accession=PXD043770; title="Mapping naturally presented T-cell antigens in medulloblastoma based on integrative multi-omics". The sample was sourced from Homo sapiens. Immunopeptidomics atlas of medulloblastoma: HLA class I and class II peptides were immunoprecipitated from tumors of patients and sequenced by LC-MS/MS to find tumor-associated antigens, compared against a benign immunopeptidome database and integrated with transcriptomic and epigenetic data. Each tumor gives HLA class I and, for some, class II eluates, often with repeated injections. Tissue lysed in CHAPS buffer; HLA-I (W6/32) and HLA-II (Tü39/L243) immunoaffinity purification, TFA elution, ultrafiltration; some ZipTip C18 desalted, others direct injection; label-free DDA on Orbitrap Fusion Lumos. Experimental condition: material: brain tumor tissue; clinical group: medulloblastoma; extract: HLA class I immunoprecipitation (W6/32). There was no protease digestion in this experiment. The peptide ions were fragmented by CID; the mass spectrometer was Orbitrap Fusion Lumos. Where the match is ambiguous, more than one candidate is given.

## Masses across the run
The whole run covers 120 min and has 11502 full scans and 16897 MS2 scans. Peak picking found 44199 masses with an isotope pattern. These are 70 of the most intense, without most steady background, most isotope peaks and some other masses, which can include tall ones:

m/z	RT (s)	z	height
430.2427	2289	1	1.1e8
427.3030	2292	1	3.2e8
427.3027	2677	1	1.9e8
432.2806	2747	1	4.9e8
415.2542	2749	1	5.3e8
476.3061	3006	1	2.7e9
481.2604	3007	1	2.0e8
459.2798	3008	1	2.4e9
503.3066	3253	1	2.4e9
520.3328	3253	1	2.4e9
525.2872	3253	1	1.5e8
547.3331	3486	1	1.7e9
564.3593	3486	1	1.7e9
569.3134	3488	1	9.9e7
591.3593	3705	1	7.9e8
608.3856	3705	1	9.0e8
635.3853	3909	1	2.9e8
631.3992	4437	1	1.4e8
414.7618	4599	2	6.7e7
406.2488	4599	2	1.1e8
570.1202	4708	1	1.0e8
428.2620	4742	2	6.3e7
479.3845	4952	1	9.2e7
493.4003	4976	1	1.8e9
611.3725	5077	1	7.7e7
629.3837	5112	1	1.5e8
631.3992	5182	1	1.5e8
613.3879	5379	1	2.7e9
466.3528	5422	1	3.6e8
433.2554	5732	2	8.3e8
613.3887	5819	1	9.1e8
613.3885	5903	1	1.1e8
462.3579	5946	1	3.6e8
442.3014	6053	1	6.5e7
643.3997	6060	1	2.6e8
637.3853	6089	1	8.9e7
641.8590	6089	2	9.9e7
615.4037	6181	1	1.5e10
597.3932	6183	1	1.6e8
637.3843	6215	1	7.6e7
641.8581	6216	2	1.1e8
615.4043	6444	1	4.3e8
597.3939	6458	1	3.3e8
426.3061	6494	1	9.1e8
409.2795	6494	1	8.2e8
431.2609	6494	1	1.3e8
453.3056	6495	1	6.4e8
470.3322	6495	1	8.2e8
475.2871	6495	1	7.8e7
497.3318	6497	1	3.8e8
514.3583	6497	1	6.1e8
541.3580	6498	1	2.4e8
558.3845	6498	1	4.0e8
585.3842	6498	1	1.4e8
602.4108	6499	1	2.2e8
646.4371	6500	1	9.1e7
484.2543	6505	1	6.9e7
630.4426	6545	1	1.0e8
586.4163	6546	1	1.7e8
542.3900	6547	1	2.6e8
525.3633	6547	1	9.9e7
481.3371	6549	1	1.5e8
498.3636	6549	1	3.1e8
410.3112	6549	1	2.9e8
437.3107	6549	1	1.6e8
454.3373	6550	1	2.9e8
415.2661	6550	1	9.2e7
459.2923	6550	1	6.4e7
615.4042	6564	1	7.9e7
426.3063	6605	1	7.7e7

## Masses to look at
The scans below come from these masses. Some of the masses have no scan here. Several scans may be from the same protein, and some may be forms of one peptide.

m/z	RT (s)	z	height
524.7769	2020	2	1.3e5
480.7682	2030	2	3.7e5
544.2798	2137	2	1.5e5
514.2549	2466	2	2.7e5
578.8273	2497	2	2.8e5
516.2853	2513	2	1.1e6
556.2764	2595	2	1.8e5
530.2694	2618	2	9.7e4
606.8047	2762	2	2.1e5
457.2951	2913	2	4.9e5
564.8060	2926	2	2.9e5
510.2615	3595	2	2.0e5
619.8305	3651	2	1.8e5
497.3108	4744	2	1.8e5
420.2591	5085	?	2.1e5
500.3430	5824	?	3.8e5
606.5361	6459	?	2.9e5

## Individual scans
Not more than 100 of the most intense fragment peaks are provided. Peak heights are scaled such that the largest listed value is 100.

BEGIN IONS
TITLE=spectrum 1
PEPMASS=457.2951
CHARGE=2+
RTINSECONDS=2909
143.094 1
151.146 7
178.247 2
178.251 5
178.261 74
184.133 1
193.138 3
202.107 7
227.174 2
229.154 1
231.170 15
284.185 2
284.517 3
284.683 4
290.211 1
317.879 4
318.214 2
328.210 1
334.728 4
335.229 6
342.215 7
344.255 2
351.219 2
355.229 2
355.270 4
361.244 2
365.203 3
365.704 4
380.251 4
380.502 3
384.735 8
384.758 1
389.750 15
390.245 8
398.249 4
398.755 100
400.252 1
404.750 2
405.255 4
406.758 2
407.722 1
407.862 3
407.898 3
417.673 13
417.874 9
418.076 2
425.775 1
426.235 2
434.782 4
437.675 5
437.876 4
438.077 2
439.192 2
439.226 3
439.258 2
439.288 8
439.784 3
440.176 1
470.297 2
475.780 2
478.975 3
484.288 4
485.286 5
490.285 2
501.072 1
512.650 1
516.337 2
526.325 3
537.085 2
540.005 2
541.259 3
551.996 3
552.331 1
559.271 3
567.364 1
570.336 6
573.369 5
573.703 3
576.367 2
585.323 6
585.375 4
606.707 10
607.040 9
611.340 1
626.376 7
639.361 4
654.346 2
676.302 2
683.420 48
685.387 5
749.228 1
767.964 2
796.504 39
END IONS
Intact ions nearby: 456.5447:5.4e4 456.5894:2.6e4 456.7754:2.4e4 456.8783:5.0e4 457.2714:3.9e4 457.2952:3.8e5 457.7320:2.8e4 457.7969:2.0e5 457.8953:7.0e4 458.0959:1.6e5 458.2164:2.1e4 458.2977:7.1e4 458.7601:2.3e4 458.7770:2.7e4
Best match: RLQTALLV, 60%; anything else, 40%
Source protein: Spectrin beta chain, non-erythrocytic 5 (SPTBN5, Q9NRC6) (or a close relative), if the peptide is right
Annotated peaks: 398.755 b7++; 683.420 b6; 796.504 b7; 389.750 b7-H2O++; 231.170 y2; 390.245 b7-NH3++; 342.215 b6++; 570.336 b5; 398.249 b3; 344.255 y3; 516.337 y5; 227.174 int LL

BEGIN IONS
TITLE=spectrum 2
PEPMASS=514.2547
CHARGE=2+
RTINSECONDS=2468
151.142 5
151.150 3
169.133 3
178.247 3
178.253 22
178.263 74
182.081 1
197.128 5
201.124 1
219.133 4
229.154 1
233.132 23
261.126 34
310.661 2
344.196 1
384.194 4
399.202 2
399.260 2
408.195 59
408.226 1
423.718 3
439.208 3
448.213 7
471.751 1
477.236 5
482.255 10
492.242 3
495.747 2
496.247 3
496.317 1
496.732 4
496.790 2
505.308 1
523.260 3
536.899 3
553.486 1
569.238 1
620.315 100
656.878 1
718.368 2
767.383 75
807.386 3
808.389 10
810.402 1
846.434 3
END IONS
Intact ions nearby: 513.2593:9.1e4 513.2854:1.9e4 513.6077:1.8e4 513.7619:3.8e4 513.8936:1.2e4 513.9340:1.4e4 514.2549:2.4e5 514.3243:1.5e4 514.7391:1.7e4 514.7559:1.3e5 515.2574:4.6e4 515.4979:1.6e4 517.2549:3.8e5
Best match: M[Oxidation]IFPGRAGY, 99%
Source protein: Zinc finger protein 646 (ZNF646, O15015)
Annotated peaks: 620.315 y6; 767.383 y7; 408.195 b3; 261.126 b2; 233.132 a2; 482.255 prec-CH4SO++; 197.128 b2-CH4SO; 384.194 y7++; 423.718 b8++; 523.260 y5; 846.434 b8; 310.661 y6++; 718.368 b6; 344.196 b3-CH4SO; 182.081 y1

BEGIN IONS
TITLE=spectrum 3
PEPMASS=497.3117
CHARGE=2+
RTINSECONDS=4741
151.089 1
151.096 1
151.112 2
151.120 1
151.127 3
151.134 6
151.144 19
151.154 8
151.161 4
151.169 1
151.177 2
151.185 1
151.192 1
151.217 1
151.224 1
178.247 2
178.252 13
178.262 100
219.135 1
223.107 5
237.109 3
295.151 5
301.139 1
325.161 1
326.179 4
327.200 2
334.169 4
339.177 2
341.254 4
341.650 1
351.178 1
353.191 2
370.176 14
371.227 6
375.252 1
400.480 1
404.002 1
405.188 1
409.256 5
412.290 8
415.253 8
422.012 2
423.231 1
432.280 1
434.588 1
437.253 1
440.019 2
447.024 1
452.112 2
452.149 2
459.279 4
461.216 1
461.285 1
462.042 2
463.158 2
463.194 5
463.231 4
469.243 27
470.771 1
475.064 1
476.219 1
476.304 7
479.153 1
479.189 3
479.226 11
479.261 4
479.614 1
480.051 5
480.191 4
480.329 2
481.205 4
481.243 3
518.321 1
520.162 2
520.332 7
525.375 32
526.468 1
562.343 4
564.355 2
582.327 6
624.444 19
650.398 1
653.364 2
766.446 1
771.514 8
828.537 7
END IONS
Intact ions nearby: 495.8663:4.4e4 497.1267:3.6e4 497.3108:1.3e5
Best match: KVLALVFGF, 99%
Source protein: Mitochondrial ubiquitin ligase activator of NFKB 1 (MUL1, Q969V5)
Annotated peaks: 525.375 b5; 469.243 y4; 624.444 b6; 370.176 y3; 412.290 b4; 771.514 b7; 828.537 b8; 582.327 y5; 223.107 y2; 341.254 b3; 653.364 y6; 766.446 y7

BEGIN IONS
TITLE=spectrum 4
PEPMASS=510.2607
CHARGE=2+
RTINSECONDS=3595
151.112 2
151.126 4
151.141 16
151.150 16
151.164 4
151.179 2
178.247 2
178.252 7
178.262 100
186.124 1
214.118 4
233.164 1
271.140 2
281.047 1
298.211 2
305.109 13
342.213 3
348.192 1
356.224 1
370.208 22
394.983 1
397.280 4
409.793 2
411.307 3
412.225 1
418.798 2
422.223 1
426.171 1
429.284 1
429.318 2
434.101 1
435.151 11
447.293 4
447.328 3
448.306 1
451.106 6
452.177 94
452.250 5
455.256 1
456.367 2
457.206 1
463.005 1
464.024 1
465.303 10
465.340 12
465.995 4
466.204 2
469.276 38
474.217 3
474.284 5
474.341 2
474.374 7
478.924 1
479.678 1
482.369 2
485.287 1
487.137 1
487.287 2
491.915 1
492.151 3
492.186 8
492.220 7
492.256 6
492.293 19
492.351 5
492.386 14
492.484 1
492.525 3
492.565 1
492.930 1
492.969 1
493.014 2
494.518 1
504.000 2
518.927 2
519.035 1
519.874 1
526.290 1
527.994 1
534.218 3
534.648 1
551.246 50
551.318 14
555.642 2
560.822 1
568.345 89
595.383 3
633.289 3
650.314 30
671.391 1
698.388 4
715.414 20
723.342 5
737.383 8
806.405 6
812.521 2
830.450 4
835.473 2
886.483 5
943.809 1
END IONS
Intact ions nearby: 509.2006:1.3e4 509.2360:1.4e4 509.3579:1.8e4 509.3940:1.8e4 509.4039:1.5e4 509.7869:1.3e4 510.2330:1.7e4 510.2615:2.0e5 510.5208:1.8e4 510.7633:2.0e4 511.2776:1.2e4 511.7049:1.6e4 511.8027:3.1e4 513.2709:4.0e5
Best match: NVGVVVFGND, 99%
Source protein: ATP synthase F(1) complex subunit alpha, mitochondrial (ATP5F1A, P25705)
Annotated peaks: 452.177 y4; 568.345 b6; 551.246 y5; 469.276 b5; 650.314 y6; 370.208 b4; 715.414 b7; 551.318 b6-NH3; 305.109 y3; 435.151 y4-NH3; 806.405 y8; 452.250 b5-NH3; 886.483 b9; 698.388 b7-NH3; 214.118 b2; 633.289 y6-NH3; 342.213 a4; 534.218 y5-NH3; 298.211 int VVV; 271.140 b3; 186.124 a2

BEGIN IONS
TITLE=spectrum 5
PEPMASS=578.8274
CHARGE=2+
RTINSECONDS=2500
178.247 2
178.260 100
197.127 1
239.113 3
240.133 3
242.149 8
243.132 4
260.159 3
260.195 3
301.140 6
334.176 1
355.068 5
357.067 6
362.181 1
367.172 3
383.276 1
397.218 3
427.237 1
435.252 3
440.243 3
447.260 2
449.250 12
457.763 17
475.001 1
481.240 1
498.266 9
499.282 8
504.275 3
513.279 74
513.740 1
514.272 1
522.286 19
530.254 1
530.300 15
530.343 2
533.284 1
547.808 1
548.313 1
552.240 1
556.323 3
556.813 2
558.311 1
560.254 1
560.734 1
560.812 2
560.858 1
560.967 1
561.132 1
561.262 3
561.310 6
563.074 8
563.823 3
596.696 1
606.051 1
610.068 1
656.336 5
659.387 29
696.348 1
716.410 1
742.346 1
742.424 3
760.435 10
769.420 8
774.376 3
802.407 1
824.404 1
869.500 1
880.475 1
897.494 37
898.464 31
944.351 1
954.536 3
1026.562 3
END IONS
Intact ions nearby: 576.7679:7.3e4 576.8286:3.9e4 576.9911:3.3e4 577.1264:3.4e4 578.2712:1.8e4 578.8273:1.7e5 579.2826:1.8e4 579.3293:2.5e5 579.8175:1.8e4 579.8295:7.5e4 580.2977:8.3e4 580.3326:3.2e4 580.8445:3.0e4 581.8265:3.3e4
Best match: RIIFETHQI, 99%
Source protein: Receptor activity-modifying protein 2 (RAMP2, O60895)
Annotated peaks: 513.279 b8++; 897.494 b7; 659.387 b5; 449.250 b7++; 760.435 b6; 498.266 y4; 242.149 y2-H2O; 243.132 y2-NH3; 367.172 int THQ; 260.159 y2; 742.424 b6-H2O; 440.243 b7-H2O++; 397.218 y3; 504.275 b8-H2O++; 774.376 y6; 530.343 b4; 869.500 a7; 481.240 y4-NH3; 383.276 b3

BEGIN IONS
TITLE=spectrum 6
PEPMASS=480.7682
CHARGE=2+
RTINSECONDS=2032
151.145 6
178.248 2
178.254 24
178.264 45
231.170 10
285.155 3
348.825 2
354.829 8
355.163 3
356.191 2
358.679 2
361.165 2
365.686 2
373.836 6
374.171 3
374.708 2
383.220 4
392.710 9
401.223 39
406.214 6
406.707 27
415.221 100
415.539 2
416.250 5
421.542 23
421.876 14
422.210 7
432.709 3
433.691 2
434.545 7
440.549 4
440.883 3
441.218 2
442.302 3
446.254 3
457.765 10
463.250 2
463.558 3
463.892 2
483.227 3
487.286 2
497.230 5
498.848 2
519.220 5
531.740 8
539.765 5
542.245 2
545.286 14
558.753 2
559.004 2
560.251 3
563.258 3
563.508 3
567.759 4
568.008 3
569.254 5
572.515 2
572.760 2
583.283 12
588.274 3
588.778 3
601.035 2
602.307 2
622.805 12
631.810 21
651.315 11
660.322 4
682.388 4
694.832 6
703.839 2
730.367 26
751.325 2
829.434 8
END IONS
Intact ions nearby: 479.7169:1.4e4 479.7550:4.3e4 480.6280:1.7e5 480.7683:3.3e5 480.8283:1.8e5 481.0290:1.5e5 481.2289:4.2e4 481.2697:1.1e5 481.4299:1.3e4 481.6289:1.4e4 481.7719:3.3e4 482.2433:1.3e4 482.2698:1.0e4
Best match: GRM[Oxidation]IAGQVL, 99%
Source protein: Heterogeneous nuclear ribonucleoproteins C1/C2 (HNRNPC, P07910)
Annotated peaks: 415.221 b8++; 406.707 b8-NH3++; 730.367 b7; 545.286 b5; 231.170 y2; 829.434 b8; 406.214 b8-H2O++; 416.250 y4; 285.155 int GQV; 602.307 b6; 365.686 b7++; 356.191 int AGQV; 361.165 b3; 487.286 y5

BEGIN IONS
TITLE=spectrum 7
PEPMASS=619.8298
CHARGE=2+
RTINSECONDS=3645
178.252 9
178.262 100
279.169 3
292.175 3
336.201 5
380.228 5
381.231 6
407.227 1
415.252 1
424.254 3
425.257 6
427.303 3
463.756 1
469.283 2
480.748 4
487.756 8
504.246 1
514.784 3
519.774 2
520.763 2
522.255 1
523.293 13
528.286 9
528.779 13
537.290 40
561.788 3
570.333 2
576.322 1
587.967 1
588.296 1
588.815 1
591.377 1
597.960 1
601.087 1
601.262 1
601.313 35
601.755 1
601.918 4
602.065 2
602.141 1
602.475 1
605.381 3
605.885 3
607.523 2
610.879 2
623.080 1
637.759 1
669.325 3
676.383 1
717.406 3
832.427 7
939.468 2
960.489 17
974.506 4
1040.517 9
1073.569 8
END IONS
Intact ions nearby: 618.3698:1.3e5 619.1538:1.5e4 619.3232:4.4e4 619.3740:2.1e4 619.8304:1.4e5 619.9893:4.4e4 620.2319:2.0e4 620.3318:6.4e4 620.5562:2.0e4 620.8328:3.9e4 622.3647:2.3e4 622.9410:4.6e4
Best match: VVTNRFDQLF, 99%
Source protein: SERPINE1 mRNA-binding protein 1 (SERBP1, Q8NC51)
Annotated peaks: 537.290 b9++; 960.489 b8; 528.779 b9-NH3++; 1040.517 y8; 528.286 b9-H2O++; 1073.569 b9; 832.427 b7; 480.748 b8++; 717.406 b6; 669.325 y5; 279.169 y2; 561.788 y9-NH3++; 570.333 b5; 520.763 y8++; 939.468 y7; 522.255 y4; 504.246 y4-H2O; 407.227 y3

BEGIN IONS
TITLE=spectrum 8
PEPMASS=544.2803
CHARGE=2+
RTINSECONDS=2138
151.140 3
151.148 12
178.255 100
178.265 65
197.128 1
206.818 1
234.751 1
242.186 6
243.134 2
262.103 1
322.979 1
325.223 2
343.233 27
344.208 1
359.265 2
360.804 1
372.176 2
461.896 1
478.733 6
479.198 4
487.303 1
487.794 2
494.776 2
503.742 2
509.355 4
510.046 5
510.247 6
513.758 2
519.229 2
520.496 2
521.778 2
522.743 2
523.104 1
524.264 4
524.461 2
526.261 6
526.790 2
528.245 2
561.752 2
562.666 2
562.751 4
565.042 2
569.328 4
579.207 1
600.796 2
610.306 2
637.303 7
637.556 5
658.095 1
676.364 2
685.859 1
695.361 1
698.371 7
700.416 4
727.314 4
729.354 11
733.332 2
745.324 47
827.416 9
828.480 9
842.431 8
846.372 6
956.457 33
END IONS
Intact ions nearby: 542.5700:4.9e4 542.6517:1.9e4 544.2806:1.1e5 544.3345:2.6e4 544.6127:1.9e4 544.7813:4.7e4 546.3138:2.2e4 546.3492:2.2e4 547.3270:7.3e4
Best match: KLTPEEEEI, 99%
Source protein: Small ribosomal subunit protein eS8 (RPS8, P62241)
Annotated peaks: 745.324 y6; 956.457 b8; 343.233 b3; 827.416 b7; 698.371 b6; 478.733 b8++; 846.372 y7; 242.186 b2; 727.314 y6-H2O; 569.328 b5; 372.176 y3-H2O; 325.223 b3-H2O; 243.134 y2-H2O; 519.229 y4

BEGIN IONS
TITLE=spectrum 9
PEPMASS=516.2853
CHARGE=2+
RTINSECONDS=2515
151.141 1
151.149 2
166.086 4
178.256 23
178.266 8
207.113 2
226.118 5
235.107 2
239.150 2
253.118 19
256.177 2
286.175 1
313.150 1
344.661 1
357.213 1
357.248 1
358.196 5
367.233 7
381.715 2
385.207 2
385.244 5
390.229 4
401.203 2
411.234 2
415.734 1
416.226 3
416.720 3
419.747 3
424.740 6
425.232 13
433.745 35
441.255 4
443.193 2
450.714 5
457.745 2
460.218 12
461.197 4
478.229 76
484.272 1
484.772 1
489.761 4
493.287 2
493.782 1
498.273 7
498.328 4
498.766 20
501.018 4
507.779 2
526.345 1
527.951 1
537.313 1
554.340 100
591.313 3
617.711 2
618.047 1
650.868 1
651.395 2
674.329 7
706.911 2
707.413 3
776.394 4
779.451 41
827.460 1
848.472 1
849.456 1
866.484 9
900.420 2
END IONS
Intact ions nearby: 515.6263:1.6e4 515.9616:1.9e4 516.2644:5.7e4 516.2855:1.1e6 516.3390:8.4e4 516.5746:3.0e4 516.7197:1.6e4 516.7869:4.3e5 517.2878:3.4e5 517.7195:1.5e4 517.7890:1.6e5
Best match: VRANLPQSF, 99%
Source protein: Filamin-A (FLNA, P21333)
Annotated peaks: 554.340 b5; 478.229 y4; 779.451 b7; 433.745 b8++; 253.118 y2; 425.232 b8-NH3++; 460.218 y4-H2O; 866.484 b8; 424.740 b8-H2O++; 226.118 int PQ; 166.086 y1; 441.255 b4; 390.229 b7++; 461.197 y4-NH3; 776.394 y7; 591.313 y5; 651.395 b6; 256.177 b2; 457.745 y8-H2O++; 381.715 b7-NH3++; 235.107 y2-H2O; 239.150 b2-NH3; 313.150 int PQS; 526.345 a5; 537.313 b5-NH3; 848.472 b8-H2O; 849.456 b8-NH3
Probable second peptide in the scan: GM[Oxidation]AERIPEL (2+, m/z 516.26): 358.196 y3; 674.329 b6; 827.460 y7; 900.420 b8

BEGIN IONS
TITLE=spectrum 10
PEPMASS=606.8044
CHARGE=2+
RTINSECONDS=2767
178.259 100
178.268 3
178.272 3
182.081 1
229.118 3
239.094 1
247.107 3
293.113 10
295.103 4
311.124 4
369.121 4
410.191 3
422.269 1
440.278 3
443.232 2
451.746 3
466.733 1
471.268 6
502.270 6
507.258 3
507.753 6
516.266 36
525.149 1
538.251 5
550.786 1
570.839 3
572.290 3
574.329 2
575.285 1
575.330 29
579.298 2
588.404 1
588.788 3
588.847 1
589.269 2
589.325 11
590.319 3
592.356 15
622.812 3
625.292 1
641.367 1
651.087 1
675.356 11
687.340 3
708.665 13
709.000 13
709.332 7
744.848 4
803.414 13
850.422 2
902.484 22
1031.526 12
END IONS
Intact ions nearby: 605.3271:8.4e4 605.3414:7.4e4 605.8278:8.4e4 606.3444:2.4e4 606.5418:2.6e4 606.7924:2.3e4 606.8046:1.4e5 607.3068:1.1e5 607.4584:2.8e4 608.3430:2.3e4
Best match: SRVQGFQVEY, 99%
Source protein: Double-stranded RNA-binding protein Staufen homolog 1 (STAU1, O95793)
Annotated peaks: 516.266 b9++; 902.484 b8; 803.414 b7; 1031.526 b9; 675.356 b6; 293.113 y2-H2O; 507.753 b9-NH3++; 471.268 b4; 538.251 y4; 311.124 y2; 451.746 b8++; 410.191 y3; 507.258 b9-H2O++; 443.232 b8-NH3++; 182.081 y1

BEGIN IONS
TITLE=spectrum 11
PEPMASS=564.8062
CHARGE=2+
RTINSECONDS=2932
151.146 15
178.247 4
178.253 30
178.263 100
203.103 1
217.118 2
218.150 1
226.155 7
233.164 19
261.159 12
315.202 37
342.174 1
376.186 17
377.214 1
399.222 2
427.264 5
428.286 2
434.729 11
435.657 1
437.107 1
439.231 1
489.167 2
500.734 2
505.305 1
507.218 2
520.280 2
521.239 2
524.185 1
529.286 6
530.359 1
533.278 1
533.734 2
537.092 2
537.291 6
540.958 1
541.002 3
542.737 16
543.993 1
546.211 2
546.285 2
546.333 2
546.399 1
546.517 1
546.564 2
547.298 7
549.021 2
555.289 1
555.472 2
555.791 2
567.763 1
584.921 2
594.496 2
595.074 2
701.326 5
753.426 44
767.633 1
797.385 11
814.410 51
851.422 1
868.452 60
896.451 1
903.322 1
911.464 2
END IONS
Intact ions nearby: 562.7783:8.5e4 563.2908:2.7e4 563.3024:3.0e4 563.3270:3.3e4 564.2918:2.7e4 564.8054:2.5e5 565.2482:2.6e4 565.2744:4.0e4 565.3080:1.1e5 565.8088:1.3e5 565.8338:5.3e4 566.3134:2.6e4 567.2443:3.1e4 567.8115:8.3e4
Best match: FLDPNNIPKA, 99%
Source protein: Dolichyl pyrophosphate Glc1Man9GlcNAc2 alpha-1,3-glucosyltransferase (ALG8, Q9BVK2)
Annotated peaks: 868.452 y8; 814.410 b7; 753.426 y7; 315.202 y3; 233.164 a2; 376.186 b3; 261.159 b2; 797.385 b7-NH3; 434.729 y8++; 226.155 int PK; 701.326 b6; 428.286 y4; 911.464 b8; 520.280 b9++; 439.231 int PNNI; 851.422 y8-NH3; 377.214 y7++; 218.150 y2

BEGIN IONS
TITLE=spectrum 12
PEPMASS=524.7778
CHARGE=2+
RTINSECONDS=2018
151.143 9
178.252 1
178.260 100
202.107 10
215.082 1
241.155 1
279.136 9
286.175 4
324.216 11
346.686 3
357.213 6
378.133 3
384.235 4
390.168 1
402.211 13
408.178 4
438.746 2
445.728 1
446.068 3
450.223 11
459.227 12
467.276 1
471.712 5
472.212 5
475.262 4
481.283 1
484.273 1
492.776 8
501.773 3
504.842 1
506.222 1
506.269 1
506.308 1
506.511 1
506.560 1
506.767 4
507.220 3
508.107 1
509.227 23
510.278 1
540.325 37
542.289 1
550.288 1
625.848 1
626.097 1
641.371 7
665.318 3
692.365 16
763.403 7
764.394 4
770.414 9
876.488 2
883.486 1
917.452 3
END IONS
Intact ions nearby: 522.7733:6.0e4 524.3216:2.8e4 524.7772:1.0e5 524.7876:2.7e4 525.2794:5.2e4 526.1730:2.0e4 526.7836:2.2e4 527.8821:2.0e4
Best match: RQVGVTEM[Oxidation]L, 99%
Source protein: Tubulin polyglutamylase complex subunit 1 (TPGS1, Q6ZTW0)
Annotated peaks: 540.325 b5; 509.227 y4; 459.227 b8++; 450.223 b8-H2O++; 770.414 b7; 279.136 y2; 492.776 prec-CH4SO++; 641.371 b6; 357.213 int VGVT; 384.235 b3; 408.178 y3; 764.394 y7; 665.318 y6; 378.133 int TEM[Oxidation]; 917.452 b8; 390.168 y3-H2O

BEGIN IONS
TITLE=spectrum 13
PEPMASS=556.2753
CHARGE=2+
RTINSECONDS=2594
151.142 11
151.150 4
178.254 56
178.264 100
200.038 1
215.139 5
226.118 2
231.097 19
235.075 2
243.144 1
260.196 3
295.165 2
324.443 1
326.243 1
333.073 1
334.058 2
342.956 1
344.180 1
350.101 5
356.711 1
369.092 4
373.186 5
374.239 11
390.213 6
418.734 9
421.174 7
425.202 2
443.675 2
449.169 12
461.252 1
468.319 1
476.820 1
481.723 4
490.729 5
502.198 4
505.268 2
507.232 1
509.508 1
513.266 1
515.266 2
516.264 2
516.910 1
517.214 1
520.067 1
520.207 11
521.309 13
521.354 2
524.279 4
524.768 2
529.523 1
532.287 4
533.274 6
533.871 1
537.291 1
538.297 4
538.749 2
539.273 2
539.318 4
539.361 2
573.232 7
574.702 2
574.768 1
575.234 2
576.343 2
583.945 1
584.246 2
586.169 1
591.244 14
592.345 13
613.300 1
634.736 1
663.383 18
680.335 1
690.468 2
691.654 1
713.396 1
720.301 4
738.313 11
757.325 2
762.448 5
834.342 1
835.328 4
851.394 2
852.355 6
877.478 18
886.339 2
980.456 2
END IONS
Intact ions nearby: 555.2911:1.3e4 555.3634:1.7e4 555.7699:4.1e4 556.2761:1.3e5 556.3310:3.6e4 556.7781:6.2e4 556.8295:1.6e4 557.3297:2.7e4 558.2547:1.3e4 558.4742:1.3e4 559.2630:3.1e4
Best match: SM[Oxidation]DVAAFNKI, 99%
Source protein: Elongation factor 1-beta (EEF1B2, P24534)
Annotated peaks: 663.383 y6; 877.478 y8; 591.244 b6; 592.345 y5; 521.309 y4; 449.169 b4; 738.313 b7; 374.239 y3; 520.207 b5; 573.232 b6-H2O; 421.174 a4; 390.213 int FNK; 852.355 b8; 762.448 y7; 490.729 b9++; 350.101 b3; 835.328 b8-NH3; 524.279 prec-CH4SO++; 481.723 b9-H2O++; 720.301 b7-H2O; 502.198 b5-H2O; 260.196 y2; 235.075 b2; 980.456 b9; 834.342 b8-H2O; 461.252 int AFNK

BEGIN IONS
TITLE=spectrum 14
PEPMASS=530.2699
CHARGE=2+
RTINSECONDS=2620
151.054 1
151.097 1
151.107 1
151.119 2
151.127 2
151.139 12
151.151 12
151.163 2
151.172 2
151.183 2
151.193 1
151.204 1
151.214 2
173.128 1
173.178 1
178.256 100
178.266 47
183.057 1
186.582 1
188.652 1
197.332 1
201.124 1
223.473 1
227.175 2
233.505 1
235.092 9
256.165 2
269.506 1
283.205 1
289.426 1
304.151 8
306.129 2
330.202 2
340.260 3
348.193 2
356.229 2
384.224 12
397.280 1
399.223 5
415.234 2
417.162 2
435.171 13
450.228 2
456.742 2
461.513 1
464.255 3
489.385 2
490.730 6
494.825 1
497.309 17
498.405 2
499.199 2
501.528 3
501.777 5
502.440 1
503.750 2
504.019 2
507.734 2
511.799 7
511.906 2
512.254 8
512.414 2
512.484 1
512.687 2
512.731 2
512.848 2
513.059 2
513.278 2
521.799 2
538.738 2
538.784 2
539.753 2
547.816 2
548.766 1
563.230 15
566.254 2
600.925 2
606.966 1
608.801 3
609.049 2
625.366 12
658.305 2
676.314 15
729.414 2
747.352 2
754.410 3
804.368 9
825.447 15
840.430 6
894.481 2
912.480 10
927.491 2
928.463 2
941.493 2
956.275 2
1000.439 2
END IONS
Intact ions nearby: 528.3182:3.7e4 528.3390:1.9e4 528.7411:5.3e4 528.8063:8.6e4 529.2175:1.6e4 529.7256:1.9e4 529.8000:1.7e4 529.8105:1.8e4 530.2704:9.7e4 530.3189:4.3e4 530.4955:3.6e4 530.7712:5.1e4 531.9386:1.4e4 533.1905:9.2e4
Best match: AAIGALQEASE, 99%
Source protein: Histone H3.3 (H3-3A, P84243) (or a close relative)
Annotated peaks: 497.309 b6; 563.230 y5; 676.314 y6; 825.447 b9; 435.171 y4; 625.366 b7; 384.224 b5; 912.480 b10; 804.368 y8; 235.092 y2; 754.410 b8; 306.129 y3; 256.165 b3; 747.352 y7; 356.229 a5; 658.305 y6-H2O; 417.162 y4-H2O

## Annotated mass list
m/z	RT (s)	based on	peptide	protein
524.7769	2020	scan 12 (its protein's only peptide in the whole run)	RQVGVTEM[Oxidation]L	TPGS1 (rests on one peptide)
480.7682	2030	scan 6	GRM[Oxidation]IAGQVL	HNRNPC
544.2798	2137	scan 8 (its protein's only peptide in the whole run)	KLTPEEEEI	RPS8 (rests on one peptide)
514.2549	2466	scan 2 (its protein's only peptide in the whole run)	M[Oxidation]IFPGRAGY	ZNF646 (rests on one peptide)
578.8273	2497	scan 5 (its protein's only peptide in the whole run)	RIIFETHQI	RAMP2 (rests on one peptide)
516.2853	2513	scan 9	VRANLPQSF	FLNA
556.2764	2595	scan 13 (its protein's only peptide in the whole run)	SM[Oxidation]DVAAFNKI	EEF1B2 (rests on one peptide)
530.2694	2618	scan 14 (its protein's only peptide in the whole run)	AAIGALQEASE	H3-3A (or a close relative) (rests on one peptide)
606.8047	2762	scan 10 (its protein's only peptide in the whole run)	SRVQGFQVEY	STAU1 (rests on one peptide)
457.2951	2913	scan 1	RLQTALLV (uncertain)	SPTBN5 (or a close relative), if the peptide is right
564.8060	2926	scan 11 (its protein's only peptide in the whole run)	FLDPNNIPKA	ALG8 (rests on one peptide)
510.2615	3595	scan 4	NVGVVVFGND	ATP5F1A
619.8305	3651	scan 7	VVTNRFDQLF	SERBP1
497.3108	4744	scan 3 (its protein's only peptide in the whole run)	KVLALVFGF	MUL1 (rests on one peptide)
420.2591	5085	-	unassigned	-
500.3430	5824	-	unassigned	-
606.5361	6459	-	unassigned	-